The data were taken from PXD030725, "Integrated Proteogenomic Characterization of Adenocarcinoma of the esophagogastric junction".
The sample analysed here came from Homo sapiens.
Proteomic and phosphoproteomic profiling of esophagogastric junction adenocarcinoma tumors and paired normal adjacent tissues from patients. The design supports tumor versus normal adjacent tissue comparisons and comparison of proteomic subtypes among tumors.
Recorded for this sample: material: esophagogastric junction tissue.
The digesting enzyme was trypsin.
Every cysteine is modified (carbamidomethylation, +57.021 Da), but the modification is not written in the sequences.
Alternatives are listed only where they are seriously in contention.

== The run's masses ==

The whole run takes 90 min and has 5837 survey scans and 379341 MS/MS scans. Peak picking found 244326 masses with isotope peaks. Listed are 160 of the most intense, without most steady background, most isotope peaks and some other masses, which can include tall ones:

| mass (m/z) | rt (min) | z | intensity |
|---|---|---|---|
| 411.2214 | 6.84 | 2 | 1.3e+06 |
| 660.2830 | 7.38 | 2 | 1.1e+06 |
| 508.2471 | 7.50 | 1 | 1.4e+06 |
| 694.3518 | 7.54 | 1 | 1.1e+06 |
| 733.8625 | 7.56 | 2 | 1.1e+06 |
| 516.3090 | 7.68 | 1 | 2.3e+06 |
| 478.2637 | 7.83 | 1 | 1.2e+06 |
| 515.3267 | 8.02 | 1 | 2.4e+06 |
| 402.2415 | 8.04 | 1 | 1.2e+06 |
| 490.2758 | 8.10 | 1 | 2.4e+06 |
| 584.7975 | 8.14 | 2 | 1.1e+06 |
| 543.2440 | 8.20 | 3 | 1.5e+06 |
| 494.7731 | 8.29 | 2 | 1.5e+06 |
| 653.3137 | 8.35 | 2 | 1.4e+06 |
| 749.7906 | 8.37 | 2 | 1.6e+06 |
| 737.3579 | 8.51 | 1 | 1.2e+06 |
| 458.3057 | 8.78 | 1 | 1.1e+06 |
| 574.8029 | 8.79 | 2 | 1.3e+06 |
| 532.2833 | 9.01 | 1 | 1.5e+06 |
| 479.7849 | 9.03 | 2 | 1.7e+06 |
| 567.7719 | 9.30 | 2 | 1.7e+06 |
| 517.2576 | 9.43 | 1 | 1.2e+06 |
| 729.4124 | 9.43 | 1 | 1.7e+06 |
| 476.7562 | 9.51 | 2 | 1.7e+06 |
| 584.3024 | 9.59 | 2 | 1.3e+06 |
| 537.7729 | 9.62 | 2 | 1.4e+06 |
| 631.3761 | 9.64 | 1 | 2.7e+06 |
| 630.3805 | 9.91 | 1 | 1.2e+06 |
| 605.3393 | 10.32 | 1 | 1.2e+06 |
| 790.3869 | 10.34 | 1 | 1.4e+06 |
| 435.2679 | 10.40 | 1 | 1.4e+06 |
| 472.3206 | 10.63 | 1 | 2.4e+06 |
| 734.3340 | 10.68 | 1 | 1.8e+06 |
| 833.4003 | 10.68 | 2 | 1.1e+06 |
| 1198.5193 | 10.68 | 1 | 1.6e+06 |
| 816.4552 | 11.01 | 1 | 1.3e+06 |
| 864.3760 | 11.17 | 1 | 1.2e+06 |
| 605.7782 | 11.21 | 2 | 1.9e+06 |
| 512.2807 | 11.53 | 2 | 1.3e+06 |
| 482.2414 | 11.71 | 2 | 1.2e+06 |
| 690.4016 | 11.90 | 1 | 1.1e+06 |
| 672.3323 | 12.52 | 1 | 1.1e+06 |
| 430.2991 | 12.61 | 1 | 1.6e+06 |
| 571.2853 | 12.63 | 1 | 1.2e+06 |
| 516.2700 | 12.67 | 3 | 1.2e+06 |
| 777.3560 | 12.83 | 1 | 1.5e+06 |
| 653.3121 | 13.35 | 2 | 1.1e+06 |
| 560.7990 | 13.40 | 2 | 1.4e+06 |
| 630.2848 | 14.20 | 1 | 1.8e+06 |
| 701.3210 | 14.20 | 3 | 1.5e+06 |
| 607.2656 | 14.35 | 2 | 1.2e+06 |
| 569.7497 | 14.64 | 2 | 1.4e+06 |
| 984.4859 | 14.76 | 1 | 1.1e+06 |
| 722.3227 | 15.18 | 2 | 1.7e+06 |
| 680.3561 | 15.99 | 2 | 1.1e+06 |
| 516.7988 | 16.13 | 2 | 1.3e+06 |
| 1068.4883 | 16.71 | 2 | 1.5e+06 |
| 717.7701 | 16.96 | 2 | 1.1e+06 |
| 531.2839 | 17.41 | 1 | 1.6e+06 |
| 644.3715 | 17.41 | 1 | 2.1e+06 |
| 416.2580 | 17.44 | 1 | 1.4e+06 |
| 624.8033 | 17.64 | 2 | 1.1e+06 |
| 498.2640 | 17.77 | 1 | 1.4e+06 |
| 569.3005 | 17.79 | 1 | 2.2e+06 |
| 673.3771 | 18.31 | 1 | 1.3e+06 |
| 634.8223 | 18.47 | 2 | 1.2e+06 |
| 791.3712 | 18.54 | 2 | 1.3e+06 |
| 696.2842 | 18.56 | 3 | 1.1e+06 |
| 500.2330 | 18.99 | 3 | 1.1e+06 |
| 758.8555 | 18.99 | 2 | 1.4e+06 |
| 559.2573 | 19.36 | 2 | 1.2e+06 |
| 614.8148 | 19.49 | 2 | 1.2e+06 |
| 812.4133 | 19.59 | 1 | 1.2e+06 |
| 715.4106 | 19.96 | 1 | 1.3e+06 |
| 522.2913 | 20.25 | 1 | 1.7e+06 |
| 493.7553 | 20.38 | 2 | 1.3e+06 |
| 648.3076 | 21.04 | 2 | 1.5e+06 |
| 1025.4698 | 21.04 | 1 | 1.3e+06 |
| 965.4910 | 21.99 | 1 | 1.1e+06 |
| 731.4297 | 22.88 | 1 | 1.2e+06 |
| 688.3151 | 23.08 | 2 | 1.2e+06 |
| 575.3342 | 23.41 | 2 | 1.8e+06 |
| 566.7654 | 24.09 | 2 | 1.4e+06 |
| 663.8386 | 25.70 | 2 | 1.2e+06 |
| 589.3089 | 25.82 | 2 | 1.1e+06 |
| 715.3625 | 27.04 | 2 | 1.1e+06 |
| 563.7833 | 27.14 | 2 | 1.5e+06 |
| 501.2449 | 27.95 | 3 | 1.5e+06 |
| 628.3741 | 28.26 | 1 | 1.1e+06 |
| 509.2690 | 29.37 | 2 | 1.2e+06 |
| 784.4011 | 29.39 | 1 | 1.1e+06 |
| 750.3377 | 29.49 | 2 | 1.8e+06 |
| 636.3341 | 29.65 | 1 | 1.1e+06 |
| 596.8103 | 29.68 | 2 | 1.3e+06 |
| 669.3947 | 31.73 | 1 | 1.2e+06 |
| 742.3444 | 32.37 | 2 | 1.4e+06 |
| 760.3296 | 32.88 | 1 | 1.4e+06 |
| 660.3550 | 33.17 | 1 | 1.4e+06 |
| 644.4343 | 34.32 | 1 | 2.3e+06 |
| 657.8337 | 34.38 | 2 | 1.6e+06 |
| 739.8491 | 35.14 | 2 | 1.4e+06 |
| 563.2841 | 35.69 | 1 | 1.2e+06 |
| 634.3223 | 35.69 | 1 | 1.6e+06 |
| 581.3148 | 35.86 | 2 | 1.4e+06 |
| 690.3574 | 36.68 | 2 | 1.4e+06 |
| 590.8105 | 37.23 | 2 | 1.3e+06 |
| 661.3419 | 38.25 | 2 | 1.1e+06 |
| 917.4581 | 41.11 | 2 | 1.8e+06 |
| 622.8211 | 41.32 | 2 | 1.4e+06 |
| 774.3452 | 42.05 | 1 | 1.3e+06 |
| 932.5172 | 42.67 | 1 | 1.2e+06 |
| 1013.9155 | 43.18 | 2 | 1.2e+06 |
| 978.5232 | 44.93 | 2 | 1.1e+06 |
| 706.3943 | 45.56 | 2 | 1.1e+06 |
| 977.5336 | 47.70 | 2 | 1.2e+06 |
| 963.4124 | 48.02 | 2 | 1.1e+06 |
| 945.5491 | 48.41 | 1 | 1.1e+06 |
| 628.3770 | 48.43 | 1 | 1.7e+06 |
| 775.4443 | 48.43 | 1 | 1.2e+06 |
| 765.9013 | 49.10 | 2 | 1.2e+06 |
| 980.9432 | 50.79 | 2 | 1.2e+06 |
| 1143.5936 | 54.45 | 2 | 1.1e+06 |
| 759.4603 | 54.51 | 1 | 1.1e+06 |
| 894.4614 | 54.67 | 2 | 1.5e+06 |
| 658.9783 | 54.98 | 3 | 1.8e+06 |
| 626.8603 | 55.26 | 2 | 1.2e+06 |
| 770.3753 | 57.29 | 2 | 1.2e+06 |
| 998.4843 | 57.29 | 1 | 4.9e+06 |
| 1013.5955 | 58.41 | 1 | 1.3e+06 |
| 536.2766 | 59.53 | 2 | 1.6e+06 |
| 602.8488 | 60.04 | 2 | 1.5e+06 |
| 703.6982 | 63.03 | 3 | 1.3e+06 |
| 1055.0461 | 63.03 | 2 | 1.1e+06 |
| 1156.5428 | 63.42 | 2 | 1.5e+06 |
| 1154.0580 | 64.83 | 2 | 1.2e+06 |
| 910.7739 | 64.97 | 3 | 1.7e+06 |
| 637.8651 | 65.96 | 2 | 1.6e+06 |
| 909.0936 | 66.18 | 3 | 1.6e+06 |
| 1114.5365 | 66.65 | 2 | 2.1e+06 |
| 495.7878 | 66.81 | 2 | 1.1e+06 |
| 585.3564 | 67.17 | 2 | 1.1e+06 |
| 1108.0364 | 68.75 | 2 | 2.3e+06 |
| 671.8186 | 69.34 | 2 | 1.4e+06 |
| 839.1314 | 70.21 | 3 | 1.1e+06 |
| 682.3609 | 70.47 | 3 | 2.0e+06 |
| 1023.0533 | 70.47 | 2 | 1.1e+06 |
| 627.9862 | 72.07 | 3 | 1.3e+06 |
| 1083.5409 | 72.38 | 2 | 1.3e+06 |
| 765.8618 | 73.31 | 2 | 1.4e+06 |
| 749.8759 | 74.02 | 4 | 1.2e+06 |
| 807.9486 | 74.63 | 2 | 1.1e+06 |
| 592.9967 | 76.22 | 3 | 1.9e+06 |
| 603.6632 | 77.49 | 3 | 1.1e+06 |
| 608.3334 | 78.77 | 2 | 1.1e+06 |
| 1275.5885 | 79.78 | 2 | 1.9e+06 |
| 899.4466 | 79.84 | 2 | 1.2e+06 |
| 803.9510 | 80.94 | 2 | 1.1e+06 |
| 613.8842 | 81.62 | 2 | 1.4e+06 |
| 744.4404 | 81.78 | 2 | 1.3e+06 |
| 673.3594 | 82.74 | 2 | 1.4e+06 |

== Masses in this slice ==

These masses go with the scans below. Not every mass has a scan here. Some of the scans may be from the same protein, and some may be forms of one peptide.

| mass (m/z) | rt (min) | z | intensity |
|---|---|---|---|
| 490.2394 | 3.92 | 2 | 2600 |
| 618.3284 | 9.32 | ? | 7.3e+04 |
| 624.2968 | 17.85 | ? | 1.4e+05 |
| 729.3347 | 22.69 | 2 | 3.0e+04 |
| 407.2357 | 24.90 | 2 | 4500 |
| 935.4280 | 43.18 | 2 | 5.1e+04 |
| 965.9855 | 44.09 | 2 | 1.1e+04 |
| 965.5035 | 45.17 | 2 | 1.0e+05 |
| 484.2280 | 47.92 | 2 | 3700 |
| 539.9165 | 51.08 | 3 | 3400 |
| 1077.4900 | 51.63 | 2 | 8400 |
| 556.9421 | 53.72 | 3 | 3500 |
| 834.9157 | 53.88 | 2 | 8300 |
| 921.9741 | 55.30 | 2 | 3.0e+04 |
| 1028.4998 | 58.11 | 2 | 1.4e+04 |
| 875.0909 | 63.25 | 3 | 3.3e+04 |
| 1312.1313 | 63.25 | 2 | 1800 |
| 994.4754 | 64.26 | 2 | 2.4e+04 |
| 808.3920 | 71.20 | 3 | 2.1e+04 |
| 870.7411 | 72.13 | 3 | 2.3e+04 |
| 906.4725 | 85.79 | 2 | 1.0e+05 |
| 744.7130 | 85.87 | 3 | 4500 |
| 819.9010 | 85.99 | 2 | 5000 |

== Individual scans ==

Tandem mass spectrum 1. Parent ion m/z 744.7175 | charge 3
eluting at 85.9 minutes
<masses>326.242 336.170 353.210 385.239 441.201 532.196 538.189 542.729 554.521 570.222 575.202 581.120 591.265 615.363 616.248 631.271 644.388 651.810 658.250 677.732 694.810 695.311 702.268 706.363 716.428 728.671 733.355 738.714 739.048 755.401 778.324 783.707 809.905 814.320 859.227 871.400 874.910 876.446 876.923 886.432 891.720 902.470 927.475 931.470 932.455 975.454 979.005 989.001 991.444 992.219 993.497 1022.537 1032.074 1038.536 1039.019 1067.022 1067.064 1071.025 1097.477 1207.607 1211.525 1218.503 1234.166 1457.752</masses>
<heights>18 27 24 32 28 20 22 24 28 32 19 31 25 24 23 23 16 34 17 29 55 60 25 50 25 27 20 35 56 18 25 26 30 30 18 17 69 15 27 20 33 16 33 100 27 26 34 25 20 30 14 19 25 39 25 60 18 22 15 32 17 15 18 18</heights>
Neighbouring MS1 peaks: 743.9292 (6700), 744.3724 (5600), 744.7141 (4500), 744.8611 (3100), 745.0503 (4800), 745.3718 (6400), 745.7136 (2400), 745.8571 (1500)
Fragment assignments:
m/z 931.47: y16^2+
m/z 874.91: y15^2+
m/z 1067.02: y19^2+
m/z 739.05: precursor-NH3^3+
m/z 1038.54: y18^2+
m/z 738.71: precursor-H2O^3+
m/z 979.01: y17-H2O^2+
m/z 1207.61: y11
m/z 385.24: int. GTLI
m/z 615.36: b6
m/z 353.21: b4-H2O
m/z 1457.75: y13
m/z 644.39: y6
m/z 993.50: y9
Possible sequences:
1) VGTLIMCLHDVSDFLLEAAK [0.90]

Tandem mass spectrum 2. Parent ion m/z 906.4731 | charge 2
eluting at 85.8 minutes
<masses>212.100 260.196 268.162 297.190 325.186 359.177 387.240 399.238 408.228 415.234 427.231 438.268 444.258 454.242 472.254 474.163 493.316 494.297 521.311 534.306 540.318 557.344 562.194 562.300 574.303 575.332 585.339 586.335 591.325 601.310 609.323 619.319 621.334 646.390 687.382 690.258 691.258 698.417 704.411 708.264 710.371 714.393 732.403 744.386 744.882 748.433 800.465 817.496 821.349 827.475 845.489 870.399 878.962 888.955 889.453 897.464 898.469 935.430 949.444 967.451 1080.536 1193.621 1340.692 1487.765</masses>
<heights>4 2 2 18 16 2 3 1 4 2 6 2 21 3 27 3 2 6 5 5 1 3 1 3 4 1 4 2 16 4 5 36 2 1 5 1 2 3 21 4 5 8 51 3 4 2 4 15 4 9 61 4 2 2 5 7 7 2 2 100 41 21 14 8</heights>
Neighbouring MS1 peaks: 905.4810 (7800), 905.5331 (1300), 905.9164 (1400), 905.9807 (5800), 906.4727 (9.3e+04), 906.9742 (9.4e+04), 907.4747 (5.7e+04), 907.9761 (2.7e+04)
Fragment assignments:
m/z 967.45: y8
m/z 845.49: b8
m/z 732.40: b7
m/z 1080.54: y9
m/z 619.32: b6
m/z 472.25: b5
m/z 444.26: a5
m/z 704.41: a7
m/z 1193.62: y10
m/z 297.19: a4
m/z 325.19: b4
m/z 591.33: a6
m/z 817.50: a8
m/z 1340.69: y11
m/z 827.48: b8-H2O
m/z 714.39: b7-H2O
m/z 1487.77: y12
m/z 897.46: precursor-H2O^2+
m/z 494.30: y4
m/z 609.32: y5
m/z 521.31: int. LFFI
m/z 710.37: y6
m/z 601.31: b6-H2O
m/z 744.88: y12^2+ isotope
m/z 408.23: int. LFF
m/z 870.40: y7
m/z 708.26: int. PCTDSF
m/z 212.10: b3
m/z 454.24: b5-H2O
m/z 744.39: y12^2+
m/z 562.30: int. PGLFF
m/z 474.16: int. PCTD
m/z 415.23: int. PGLF
m/z 949.44: y8-H2O
m/z 260.20: y2
m/z 268.16: int. PGL
Possible sequences:
1) GPGLFFILPCTDSFIK [0.99]

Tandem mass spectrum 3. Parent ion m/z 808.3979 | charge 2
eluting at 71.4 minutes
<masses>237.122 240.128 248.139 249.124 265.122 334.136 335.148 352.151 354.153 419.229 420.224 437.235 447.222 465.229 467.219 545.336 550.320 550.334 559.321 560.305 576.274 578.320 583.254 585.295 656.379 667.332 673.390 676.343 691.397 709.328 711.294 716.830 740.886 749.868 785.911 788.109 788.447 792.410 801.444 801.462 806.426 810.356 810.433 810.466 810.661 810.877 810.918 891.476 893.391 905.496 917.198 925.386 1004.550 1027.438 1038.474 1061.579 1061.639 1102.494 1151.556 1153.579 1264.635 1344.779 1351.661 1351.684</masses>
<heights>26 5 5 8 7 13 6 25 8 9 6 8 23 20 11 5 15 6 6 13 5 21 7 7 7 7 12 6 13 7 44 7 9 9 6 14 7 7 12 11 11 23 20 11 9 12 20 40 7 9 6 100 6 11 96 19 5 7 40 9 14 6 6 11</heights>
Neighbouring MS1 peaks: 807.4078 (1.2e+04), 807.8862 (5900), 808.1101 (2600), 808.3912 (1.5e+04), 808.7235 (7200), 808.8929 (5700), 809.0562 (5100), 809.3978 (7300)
Fragment assignments:
m/z 925.39: y7
m/z 1038.47: y8
m/z 711.29: y5
m/z 1151.56: y9
m/z 237.12: a2
m/z 352.15: b3
m/z 447.22: b4-H2O
m/z 810.36: y6
m/z 578.32: b5
m/z 465.23: b4
m/z 550.32: a5
m/z 1264.64: y10
m/z 334.14: b3-H2O
m/z 691.40: b6
m/z 560.31: b5-H2O
m/z 673.39: b6-H2O
m/z 467.22: y3
m/z 1351.68: y11
m/z 806.43: b7
m/z 905.50: b8
m/z 265.12: b2
m/z 667.33: y11-H2O^2+
m/z 676.34: y11^2+
m/z 576.27: y9^2+
Possible sequences:
1) TYSLLLDVEDYER [0.99]

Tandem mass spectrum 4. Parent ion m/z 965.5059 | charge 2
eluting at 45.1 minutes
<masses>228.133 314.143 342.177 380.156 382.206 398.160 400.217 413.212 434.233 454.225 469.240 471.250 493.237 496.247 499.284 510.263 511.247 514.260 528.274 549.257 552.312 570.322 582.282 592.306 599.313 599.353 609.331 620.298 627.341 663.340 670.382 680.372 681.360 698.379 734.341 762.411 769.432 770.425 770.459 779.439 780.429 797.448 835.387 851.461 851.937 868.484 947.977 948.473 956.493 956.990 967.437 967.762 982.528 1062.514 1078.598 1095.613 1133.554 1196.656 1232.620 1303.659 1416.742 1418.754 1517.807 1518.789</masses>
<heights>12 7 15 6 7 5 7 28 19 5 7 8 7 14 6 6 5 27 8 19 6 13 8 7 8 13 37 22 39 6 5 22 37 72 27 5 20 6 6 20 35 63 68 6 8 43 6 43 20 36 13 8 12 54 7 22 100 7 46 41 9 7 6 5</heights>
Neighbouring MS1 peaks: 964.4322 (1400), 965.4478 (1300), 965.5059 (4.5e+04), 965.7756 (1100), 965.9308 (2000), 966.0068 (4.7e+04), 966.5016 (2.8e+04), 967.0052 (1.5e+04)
Fragment assignments:
m/z 1133.55: y11
m/z 698.38: b7
m/z 835.39: y8
m/z 797.45: b8
m/z 1062.51: y10
m/z 1232.62: y12
m/z 948.47: y9
m/z 868.48: b9
m/z 1303.66: y13
m/z 627.34: b6
m/z 681.36: b7-NH3
m/z 609.33: b6-H2O
m/z 956.99: precursor-NH3^2+
m/z 780.43: b8-NH3
m/z 413.21: b4
m/z 734.34: y7
m/z 514.26: b5
m/z 1095.61: b11
m/z 620.30: y6
m/z 680.37: b7-H2O
m/z 779.44: b8-H2O
m/z 956.49: precursor-H2O^2+
m/z 549.26: y5
m/z 434.23: y4
m/z 342.18: b3
m/z 496.25: b5-H2O
m/z 599.35: a6
m/z 228.13: b2
m/z 982.53: b10
m/z 1416.74: y14
m/z 851.94: y17^2+
m/z 400.22: int. NATL
m/z 314.14: int. QNA
m/z 1078.60: b11-NH3
m/z 1196.66: b12
m/z 851.46: b9-NH3
m/z 670.38: a7
Possible sequences:
1) VQNATLAVANITNADSATR [0.99]

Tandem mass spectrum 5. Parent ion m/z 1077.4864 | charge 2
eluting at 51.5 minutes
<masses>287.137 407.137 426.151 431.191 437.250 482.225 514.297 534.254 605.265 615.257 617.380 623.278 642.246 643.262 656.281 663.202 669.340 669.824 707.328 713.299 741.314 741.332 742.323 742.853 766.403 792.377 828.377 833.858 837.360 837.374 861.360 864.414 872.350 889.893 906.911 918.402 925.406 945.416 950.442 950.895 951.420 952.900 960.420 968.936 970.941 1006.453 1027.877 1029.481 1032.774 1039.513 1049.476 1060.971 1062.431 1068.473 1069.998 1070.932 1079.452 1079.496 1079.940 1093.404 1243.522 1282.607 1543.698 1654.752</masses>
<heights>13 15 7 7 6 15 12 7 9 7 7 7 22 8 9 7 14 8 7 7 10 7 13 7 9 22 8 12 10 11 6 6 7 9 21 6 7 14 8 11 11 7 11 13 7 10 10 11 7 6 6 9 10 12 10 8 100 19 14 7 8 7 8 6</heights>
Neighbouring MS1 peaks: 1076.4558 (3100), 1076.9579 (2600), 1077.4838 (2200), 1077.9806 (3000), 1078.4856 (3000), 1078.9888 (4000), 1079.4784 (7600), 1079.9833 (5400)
Fragment assignments:
m/z 642.25: y5
m/z 482.23: y4
m/z 669.34: b6
m/z 968.94: b16^2+
m/z 1068.47: precursor-H2O^2+
m/z 960.42: b16-NH3^2+
m/z 828.38: b14-NH3^2+
m/z 1243.52: y10
m/z 1282.61: b11
m/z 741.33: y6
m/z 872.35: y7
m/z 707.33: b12^2+
m/z 437.25: b4
m/z 1039.51: b9
m/z 1654.75: b14-H2O
m/z 918.40: b15^2+
Possible sequences:
1) VHTVMTLEQQDMVCYTAQ [0.99]

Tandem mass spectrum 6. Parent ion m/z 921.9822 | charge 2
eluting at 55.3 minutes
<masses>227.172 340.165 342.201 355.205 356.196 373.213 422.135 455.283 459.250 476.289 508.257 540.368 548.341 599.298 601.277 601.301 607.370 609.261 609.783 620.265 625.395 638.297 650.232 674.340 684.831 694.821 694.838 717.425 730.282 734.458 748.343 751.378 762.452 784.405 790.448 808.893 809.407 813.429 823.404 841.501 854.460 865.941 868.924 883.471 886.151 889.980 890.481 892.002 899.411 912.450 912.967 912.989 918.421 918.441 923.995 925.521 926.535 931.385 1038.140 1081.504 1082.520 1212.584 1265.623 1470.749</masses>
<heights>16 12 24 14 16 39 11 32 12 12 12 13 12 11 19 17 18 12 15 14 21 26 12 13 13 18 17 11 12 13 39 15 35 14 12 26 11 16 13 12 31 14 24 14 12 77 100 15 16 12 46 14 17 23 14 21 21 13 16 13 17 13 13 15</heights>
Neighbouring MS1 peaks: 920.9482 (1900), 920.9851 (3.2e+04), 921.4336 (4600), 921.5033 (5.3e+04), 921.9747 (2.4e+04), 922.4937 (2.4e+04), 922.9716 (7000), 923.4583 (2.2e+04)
Fragment assignments:
m/z 890.48: precursor-CH4SO^2+ isotope
m/z 889.98: precursor-CH4SO^2+
m/z 912.97: precursor-H2O^2+
m/z 373.21: y3
m/z 748.34: y6
m/z 762.45: b7
m/z 455.28: b4
m/z 638.30: y11^2+
m/z 808.89: y14^2+
m/z 342.20: b3
m/z 918.44: y8
m/z 625.40: b6
m/z 925.52: b8
m/z 601.28: y10-NH3^2+
m/z 607.37: b6-H2O
m/z 601.30: y5
m/z 694.84: y12^2+
m/z 227.17: b2
m/z 356.20: y3-NH3
m/z 1470.75: b13
m/z 609.78: y10^2+
m/z 751.38: y13^2+
m/z 355.21: y3-H2O
m/z 784.41: b14^2+
m/z 734.46: a7
m/z 1081.50: y9
Possible sequences:
1) ILDLLGHYAVM(+15.99)NNPTR [0.99]

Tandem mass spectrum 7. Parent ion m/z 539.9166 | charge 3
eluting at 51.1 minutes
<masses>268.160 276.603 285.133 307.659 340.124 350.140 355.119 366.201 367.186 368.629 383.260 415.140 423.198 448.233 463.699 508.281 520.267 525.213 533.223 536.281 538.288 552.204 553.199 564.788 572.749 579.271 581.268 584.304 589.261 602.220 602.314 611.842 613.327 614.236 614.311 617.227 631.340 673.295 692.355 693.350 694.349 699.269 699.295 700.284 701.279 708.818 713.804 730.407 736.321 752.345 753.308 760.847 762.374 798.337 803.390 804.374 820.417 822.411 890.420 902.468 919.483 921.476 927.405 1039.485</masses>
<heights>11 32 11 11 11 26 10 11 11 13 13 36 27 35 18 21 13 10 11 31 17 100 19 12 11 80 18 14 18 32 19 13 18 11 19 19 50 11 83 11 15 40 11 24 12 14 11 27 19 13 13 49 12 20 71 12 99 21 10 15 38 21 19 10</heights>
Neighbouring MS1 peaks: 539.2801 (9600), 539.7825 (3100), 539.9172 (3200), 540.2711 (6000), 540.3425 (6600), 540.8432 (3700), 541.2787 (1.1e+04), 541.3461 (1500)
Fragment assignments:
m/z 552.20: b5
m/z 820.42: y6
m/z 692.36: y5
m/z 579.27: y4
m/z 803.39: y6-NH3
m/z 760.85: y12^2+
m/z 699.27: b6
m/z 919.48: y7
m/z 415.14: b4
m/z 448.23: y3
m/z 276.60: b5^2+
m/z 350.14: b6^2+
m/z 798.34: b7
m/z 602.31: y9^2+
m/z 463.70: b8^2+
m/z 902.47: y7-NH3
m/z 708.82: y11-NH3^2+
m/z 752.35: y12-NH3^2+
m/z 285.13: int. HF
m/z 533.22: int. QIMC
m/z 713.80: b12-NH3^2+
m/z 1039.49: b9
Possible sequences:
1) PSDDHFVQIMCIR [0.99]

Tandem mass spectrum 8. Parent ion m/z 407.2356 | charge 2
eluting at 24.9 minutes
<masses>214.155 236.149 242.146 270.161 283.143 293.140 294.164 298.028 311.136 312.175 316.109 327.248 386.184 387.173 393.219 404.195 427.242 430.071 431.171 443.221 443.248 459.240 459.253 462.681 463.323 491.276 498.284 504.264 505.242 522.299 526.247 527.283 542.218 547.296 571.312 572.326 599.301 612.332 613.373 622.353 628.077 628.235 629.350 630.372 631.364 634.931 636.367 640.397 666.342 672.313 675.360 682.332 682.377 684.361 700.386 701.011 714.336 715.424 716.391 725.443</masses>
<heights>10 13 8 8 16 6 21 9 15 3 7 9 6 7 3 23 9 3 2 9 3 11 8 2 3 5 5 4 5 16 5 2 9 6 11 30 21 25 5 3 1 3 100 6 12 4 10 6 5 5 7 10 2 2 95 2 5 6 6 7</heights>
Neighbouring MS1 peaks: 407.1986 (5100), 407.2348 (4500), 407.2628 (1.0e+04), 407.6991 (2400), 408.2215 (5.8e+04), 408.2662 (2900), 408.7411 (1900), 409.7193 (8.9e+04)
Fragment assignments:
m/z 629.35: y5
m/z 700.39: y6
m/z 572.33: y4
m/z 612.33: y5-NH3
m/z 294.16: y2-H2O
m/z 459.24: y3
m/z 214.16: a3
m/z 242.15: b3
m/z 312.18: y2
Possible sequences:
1) LAGLFHR [0.98]

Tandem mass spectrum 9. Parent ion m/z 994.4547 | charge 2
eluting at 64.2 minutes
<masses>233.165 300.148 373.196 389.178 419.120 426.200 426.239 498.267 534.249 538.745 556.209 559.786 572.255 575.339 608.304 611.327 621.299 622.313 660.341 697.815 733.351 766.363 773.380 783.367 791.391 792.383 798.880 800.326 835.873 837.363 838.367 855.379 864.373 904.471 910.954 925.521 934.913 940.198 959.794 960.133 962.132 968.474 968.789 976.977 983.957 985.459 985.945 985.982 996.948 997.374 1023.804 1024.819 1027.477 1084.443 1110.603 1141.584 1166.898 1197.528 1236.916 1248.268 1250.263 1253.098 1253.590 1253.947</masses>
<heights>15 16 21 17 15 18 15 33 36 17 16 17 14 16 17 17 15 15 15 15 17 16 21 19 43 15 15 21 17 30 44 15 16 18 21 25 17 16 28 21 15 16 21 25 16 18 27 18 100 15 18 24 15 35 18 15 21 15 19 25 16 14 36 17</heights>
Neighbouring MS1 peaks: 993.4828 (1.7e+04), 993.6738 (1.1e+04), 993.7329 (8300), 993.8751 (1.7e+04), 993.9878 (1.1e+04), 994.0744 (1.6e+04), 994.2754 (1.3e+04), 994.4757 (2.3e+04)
Fragment assignments:
m/z 791.39: b8
m/z 534.25: b5
m/z 1084.44: y9
m/z 837.36: y7
m/z 985.95: precursor-NH3^2+
m/z 773.38: b8-H2O
m/z 904.47: b9
m/z 985.46: precursor-H2O^2+
m/z 864.37: y16^2+
m/z 233.17: a2
m/z 855.38: y16-H2O^2+
m/z 621.30: b6
m/z 1197.53: y10
Possible sequences:
1) FLADSSGLLSCSEDMSIR [0.90]

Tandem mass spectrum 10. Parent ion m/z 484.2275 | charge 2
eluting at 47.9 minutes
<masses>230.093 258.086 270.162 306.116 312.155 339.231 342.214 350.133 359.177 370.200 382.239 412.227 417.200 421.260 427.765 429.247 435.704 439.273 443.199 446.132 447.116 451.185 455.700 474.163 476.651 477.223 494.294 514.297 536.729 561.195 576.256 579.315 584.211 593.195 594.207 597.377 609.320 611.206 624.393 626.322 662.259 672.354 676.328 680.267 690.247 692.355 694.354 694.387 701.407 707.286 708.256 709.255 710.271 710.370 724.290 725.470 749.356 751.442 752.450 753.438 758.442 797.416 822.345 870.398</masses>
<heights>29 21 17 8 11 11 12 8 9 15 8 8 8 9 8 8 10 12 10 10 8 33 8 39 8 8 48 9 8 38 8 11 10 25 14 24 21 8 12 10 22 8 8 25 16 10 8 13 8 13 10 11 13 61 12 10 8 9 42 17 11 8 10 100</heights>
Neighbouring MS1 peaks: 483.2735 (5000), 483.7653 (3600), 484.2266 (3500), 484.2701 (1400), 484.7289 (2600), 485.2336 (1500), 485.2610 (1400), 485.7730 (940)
Relative to scan 2, the neutral mass is about 844.49 Da lighter. Shared peaks include scan 2's y4, y5, y6 and y7.
Fragment assignments:
m/z 870.40: y7
m/z 710.37: y6
m/z 494.29: y4
m/z 474.16: b4
m/z 561.20: b5
m/z 230.09: a2
m/z 680.27: a6
m/z 609.32: y5
m/z 258.09: b2
m/z 690.25: b6-H2O
m/z 708.26: b6
m/z 692.36: y6-H2O
m/z 435.70: y7^2+
m/z 350.13: int. DSF
Possible sequences:
1) PCTDSFIK [0.99]

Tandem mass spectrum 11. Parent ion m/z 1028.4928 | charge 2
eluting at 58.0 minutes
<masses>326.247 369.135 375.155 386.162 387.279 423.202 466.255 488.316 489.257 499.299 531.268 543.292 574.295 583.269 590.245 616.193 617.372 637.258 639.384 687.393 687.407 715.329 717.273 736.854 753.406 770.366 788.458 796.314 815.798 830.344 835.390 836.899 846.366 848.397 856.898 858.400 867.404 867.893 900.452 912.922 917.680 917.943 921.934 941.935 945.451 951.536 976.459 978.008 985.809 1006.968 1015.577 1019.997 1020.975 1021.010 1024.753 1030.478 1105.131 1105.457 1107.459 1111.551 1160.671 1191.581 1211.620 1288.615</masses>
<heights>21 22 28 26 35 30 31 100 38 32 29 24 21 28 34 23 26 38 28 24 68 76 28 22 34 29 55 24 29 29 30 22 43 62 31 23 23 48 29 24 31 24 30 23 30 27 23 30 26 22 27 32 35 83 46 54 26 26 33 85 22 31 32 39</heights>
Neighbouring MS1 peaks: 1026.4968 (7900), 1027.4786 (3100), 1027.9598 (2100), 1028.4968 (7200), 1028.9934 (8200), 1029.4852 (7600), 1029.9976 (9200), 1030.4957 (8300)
Fragment assignments:
m/z 488.32: y4
m/z 1111.55: y9
m/z 715.33: b6
m/z 687.41: y6
m/z 848.40: y14-NH3^2+
m/z 788.46: y7
m/z 846.37: b7
m/z 387.28: y3
m/z 1020.00: precursor-NH3^2+
m/z 856.90: y14^2+
m/z 945.45: b8
m/z 583.27: b5-NH3
m/z 951.54: y8
m/z 386.16: int. EQQ
m/z 1105.46: b9
m/z 912.92: y15-NH3^2+
Possible sequences:
1) TLEQQDMVCYTAQTLVR [0.99]

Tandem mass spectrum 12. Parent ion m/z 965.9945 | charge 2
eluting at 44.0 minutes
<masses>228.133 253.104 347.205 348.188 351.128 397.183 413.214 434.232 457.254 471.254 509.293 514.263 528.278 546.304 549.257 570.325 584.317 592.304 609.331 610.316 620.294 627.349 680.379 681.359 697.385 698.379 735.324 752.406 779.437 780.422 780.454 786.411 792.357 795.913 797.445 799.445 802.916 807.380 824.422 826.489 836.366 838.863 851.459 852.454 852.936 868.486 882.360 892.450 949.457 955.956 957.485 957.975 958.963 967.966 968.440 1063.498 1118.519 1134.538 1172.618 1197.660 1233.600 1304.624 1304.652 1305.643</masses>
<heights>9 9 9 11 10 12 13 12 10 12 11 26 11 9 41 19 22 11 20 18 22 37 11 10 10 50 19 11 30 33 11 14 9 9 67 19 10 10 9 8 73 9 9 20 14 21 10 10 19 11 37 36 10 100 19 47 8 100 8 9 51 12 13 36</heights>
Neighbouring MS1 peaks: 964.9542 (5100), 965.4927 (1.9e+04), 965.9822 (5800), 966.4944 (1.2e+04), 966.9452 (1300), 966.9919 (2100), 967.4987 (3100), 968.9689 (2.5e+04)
Compared with scan 4, this peptide measures about 0.98 Da heavier. Shared peaks include scan 4's b5, b6, b7, b8, b9, y4, y5 and y6. Shifted by that mass: that scan's y7 to 735.32, y8 to 836.37, y9 to 949.46, y10 to 1063.50, y11 to 1134.54.
Fragment assignments:
m/z 1134.54: y11
m/z 836.37: y8
m/z 797.45: b8
m/z 1233.60: y12
m/z 698.38: b7
m/z 1063.50: y10
m/z 549.26: y5
m/z 627.35: b6
m/z 957.49: precursor-NH3^2+
m/z 780.42: b8-NH3
m/z 779.44: b8-H2O
m/z 514.26: b5
m/z 620.29: y6
m/z 868.49: b9
m/z 609.33: b6-H2O
m/z 735.32: y7
m/z 949.46: y9
m/z 610.32: b6-NH3
m/z 786.41: y16-H2O^2+
m/z 413.21: b4
m/z 1304.65: y13
m/z 434.23: y4
m/z 680.38: b7-H2O
m/z 681.36: b7-NH3
m/z 851.46: b9-NH3
m/z 347.21: y3
m/z 228.13: b2
Possible sequences:
1) VQNATLAVANITN(+0.98)ADSATR [0.98]

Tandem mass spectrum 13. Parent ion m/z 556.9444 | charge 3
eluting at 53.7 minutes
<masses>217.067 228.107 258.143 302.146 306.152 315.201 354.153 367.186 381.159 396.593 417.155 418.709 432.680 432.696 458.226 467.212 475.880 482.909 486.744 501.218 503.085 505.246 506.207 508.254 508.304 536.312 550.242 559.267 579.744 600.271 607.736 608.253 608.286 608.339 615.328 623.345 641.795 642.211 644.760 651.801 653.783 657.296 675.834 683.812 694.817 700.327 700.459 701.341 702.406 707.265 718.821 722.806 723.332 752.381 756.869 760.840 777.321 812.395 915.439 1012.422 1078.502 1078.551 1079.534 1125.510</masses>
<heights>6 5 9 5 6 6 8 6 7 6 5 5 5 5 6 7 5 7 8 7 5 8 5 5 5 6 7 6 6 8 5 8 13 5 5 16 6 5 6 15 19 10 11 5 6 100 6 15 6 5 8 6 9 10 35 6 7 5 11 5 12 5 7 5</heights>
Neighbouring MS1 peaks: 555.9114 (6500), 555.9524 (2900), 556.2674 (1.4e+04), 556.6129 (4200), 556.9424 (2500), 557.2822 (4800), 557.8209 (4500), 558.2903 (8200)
Fragment assignments:
m/z 700.33: y11^2+
m/z 756.87: y12^2+
m/z 623.35: y5
m/z 651.80: y10^2+
m/z 608.29: y9^2+
m/z 1078.50: y8
m/z 915.44: y7
m/z 752.38: y6
m/z 258.14: y2-H2O
m/z 777.32: int. PSHYYE
m/z 536.31: y4
m/z 458.23: y7^2+
Possible sequences:
1) GVLPSHYYESFLEK [0.99]

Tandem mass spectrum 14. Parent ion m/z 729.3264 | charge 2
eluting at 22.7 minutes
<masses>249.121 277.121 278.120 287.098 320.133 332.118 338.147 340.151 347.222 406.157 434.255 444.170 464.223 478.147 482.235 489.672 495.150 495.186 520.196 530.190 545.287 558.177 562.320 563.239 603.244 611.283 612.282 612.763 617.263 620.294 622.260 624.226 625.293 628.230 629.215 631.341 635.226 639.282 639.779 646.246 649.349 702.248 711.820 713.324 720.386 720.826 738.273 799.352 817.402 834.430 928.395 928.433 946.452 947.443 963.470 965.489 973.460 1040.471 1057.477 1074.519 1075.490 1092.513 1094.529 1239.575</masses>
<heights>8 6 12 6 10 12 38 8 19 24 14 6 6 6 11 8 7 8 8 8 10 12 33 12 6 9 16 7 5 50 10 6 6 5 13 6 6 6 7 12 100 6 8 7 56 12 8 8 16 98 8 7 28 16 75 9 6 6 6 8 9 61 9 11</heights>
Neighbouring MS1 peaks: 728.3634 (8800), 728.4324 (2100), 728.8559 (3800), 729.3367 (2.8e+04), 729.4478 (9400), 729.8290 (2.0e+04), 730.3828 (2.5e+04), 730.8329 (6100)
Fragment assignments:
m/z 649.35: y6
m/z 834.43: y8
m/z 963.47: y9
m/z 1092.51: y10
m/z 720.39: y7
m/z 620.29: y11^2+
m/z 338.15: a2
m/z 562.32: y5
m/z 946.45: y9-NH3
m/z 406.16: int. FEE
m/z 817.40: y8-NH3
m/z 434.26: y4
m/z 1239.58: y11
m/z 482.24: y9^2+
m/z 545.29: y5-NH3
m/z 1075.49: y10-NH3
m/z 611.28: y11-H2O^2+
m/z 738.27: b5
m/z 495.19: b3
m/z 444.17: int. EENA
m/z 624.23: b4
m/z 631.34: y6-H2O
Possible sequences:
1) W(+31.99)FEENASQSTVK [0.90]

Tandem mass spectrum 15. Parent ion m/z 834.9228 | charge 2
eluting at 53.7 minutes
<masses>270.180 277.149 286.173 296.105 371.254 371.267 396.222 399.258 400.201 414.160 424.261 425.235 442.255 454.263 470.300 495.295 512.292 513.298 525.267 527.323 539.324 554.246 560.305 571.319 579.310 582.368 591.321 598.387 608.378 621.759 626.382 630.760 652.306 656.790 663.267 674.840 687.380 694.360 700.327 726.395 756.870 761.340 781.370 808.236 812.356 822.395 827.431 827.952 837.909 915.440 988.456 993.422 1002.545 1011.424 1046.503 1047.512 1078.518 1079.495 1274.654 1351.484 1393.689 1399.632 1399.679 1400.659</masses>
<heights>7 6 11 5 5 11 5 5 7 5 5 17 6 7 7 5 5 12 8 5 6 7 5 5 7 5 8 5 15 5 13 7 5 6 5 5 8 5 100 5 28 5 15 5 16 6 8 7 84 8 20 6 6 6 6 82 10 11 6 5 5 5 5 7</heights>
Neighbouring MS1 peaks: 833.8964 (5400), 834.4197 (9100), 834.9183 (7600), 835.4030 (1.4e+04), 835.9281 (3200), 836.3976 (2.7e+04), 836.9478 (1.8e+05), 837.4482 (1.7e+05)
The same neutral mass as scan 13, in a different charge state and at about the same time. The peaks in common include scan 13's y7, y8, y11^2+ and y12^2+.
Fragment assignments:
m/z 700.33: y11^2+
m/z 756.87: y12^2+
m/z 1078.52: y8
m/z 591.32: b6
m/z 915.44: y7
m/z 454.26: b5
m/z 270.18: b3
m/z 1046.50: b9
m/z 1393.69: b12
m/z 1399.63: y11
Possible sequences:
1) GVLPSHYYESFLEK [0.99]

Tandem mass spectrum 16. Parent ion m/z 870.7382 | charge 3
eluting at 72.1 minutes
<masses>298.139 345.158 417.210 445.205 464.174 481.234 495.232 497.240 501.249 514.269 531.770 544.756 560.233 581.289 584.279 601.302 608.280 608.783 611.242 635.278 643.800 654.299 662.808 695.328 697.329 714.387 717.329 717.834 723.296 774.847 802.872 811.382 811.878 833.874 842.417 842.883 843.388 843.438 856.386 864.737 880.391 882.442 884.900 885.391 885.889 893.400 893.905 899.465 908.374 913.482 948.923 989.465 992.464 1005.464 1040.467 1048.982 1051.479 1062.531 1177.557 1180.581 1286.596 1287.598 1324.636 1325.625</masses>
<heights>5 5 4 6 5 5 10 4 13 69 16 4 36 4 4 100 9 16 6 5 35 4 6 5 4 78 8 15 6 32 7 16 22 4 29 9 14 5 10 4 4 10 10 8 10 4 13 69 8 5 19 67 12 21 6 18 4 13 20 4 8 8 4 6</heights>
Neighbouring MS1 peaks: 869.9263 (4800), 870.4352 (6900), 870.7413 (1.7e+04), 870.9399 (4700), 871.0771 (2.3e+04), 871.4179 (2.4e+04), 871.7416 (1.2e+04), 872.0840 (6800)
Fragment assignments: no assignments
Possible sequences: unassigned

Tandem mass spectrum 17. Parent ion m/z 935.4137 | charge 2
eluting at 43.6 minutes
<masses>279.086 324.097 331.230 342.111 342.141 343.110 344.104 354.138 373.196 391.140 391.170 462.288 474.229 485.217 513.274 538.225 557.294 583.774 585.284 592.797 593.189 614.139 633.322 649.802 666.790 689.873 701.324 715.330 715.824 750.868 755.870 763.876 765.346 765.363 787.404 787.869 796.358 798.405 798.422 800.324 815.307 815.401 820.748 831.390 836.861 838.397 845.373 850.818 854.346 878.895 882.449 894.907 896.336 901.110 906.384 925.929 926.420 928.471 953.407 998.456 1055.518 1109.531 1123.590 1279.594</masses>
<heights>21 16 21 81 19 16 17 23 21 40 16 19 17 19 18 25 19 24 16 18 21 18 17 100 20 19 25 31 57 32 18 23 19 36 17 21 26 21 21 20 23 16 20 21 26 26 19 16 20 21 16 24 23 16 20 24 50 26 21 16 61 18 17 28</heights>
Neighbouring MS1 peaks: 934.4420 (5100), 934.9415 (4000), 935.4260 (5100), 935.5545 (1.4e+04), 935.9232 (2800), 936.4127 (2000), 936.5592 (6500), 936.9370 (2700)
Fragment assignments:
m/z 649.80: b11^2+
m/z 342.11: y2
m/z 1055.52: b9
m/z 926.42: precursor-H2O^2+
m/z 715.33: b12^2+
m/z 583.77: b10-NH3^2+
m/z 815.31: y6
m/z 798.42: b7
m/z 485.22: int. HTVM(+15.99)
m/z 755.87: b13-H2O^2+
Possible sequences:
1) VHTVM(+15.99)TLEQQDMVCY [0.50]

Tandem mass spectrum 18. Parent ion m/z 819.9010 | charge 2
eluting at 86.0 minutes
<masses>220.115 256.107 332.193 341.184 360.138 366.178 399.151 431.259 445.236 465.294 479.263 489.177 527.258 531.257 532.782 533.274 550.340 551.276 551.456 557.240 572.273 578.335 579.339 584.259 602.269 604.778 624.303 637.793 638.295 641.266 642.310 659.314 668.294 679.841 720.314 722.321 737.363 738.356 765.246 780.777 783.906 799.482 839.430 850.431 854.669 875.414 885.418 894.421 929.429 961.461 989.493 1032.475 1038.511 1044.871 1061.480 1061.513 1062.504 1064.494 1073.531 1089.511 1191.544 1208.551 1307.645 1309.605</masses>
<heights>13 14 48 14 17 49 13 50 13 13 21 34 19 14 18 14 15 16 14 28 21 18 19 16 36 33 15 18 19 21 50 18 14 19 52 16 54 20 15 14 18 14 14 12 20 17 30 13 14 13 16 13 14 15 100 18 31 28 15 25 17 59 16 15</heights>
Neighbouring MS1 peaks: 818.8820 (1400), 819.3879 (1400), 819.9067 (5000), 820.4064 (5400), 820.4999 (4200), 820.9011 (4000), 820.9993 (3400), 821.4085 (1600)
Fragment assignments: no assignments
Possible sequences: not identified

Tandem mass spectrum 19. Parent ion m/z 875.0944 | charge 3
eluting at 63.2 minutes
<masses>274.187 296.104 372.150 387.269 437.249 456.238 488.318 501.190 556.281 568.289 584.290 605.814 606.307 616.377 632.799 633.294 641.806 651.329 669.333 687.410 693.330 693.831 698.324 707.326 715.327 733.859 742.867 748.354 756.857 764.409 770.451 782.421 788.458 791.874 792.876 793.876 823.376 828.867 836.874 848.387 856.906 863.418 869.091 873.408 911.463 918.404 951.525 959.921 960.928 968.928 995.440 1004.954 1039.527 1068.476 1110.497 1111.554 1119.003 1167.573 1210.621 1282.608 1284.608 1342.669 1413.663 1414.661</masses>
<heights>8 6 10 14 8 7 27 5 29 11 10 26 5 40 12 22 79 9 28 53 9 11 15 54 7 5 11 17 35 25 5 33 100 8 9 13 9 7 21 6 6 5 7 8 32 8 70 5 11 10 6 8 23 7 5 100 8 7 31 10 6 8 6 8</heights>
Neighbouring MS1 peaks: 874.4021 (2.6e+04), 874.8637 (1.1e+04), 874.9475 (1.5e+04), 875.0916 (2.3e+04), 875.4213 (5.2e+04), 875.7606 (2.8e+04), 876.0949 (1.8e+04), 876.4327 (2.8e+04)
Against scan 5, the neutral mass is about 469.30 Da heavier. The peaks in common include that scan's b4, b6, b9, b11, b12^2+, b15^2+ and b16^2+. Moved by the same mass: scan 5's y4 to 951.53 (y8 here), y5 to 1111.55 (y9 here), y6 to 1210.62 (y10 here).
Fragment assignments:
m/z 788.46: y7
m/z 1111.55: y9
m/z 641.81: b11^2+
m/z 951.53: y8
m/z 707.33: b12^2+
m/z 687.41: y6
m/z 616.38: y5
m/z 756.86: b13^2+
m/z 782.42: b7
m/z 911.46: b8
m/z 1210.62: y10
m/z 556.28: y9^2+
m/z 669.33: b6
m/z 488.32: y4
m/z 605.81: y10^2+
m/z 764.41: b7-H2O
m/z 1039.53: b9
m/z 633.29: b11-NH3^2+
m/z 836.87: b14^2+
m/z 748.35: b13-NH3^2+
m/z 698.32: b12-H2O^2+
m/z 387.27: y3
m/z 632.80: b11-H2O^2+
m/z 568.29: b5
m/z 372.15: int. QQD
m/z 584.29: b10^2+
m/z 1282.61: b11
m/z 968.93: b16^2+
m/z 792.88: y13^2+
m/z 651.33: b6-H2O
m/z 274.19: y2
m/z 918.40: b15^2+
m/z 437.25: b4
m/z 1119.00: b19^2+
m/z 456.24: b8^2+
m/z 1068.48: b18^2+
m/z 1167.57: b10
m/z 869.09: precursor-H2O^3+
m/z 856.91: y14^2+
m/z 848.39: y14-NH3^2+
m/z 995.44: b17-H2O^2+
m/z 1110.50: b19-NH3^2+
m/z 959.92: b16-H2O^2+
m/z 770.45: y7-H2O
m/z 501.19: int. EQQD
Possible sequences:
1) VHTVMTLEQQDMVCYTAQTLVR [0.99]

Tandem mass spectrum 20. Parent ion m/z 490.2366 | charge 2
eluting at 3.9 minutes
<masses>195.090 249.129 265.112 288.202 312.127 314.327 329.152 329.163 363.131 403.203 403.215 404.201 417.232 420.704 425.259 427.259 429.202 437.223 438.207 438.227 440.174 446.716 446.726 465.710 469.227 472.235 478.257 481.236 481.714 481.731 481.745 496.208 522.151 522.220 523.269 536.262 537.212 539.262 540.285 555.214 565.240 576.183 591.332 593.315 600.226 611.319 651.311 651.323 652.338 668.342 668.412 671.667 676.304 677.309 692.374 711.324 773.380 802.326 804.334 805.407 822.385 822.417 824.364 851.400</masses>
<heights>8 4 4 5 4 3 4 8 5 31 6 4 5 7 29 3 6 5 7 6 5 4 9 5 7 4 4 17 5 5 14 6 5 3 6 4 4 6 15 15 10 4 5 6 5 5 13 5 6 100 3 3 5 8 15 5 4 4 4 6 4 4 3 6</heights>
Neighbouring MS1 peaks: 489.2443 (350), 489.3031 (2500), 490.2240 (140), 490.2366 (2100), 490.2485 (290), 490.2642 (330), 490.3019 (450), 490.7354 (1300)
Fragment assignments:
m/z 668.34: y5
m/z 403.20: y6^2+
m/z 425.26: y3
m/z 481.24: precursor-H2O^2+
m/z 540.29: y4
m/z 555.21: b5
m/z 446.73: y7^2+
m/z 438.21: y7-NH3^2+
m/z 523.27: y4-NH3
m/z 805.41: y6
m/z 288.20: y2
m/z 481.73: precursor-NH3^2+
m/z 651.32: y5-NH3
m/z 537.21: b5-H2O
m/z 312.13: b3
Possible sequences:
1) SSHQDHLR [0.99]

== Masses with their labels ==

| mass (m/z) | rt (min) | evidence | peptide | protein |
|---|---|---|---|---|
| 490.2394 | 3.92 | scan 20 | SSHQDHLR | PATL1 |
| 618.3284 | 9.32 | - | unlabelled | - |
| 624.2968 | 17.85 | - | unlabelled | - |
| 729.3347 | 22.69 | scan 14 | W(+31.99)FEENASQSTVK | ILF2 |
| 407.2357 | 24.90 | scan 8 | LAGLFHR | PIGO |
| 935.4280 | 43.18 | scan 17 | VHTVM(+15.99)TLEQQDMVCY (only a guess) | ILF2, if the peptide is right |
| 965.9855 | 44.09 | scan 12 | VQNATLAVANITN(+0.98)ADSATR | STOM |
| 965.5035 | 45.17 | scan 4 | VQNATLAVANITNADSATR | STOM |
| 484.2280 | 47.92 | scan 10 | PCTDSFIK | STOM |
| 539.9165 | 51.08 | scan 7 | PSDDHFVQIMCIR | PATL1 |
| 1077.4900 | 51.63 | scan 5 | VHTVMTLEQQDMVCYTAQ | ILF2 |
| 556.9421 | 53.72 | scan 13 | GVLPSHYYESFLEK | STAP2 |
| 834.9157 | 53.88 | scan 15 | GVLPSHYYESFLEK | STAP2 |
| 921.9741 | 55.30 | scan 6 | ILDLLGHYAVM(+15.99)NNPTR | ILF2 |
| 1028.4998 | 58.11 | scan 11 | TLEQQDMVCYTAQTLVR | ILF2 |
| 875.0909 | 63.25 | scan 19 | VHTVMTLEQQDMVCYTAQTLVR | ILF2 |
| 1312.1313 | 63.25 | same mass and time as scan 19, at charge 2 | VHTVMTLEQQDMVCYTAQTLVR | ILF2 |
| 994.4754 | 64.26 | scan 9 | FLADSSGLLSCSEDMSIR | TAF5L |
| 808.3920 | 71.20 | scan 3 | TYSLLLDVEDYER | PATL1 |
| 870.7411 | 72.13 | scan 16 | unlabelled | - |
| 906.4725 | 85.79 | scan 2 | GPGLFFILPCTDSFIK | STOM |
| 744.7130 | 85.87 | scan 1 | VGTLIMCLHDVSDFLLEAAK | CERS5 |
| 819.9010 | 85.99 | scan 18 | unlabelled | - |

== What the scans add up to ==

- Scans 2, 4, 10 and 12: 3 peptides of Stomatin (STOM, P27105). These scans cover residues 78-93 and 126-144 of its 288 residues.
- Scans 3, 7 and 20: 3 peptides of Protein PAT1 homolog 1 (PATL1, Q86TB9). These scans cover residues 390-397, 529-541 and 579-591 of its 770 residues.
- Scans 5, 6, 11, 14 and 19: 5 peptides of Interleukin enhancer-binding factor 2 (ILF2, Q12905). These scans cover residues 210-221, 244-259 and 298-319 of its 390 residues. Scan 17 may belong here too.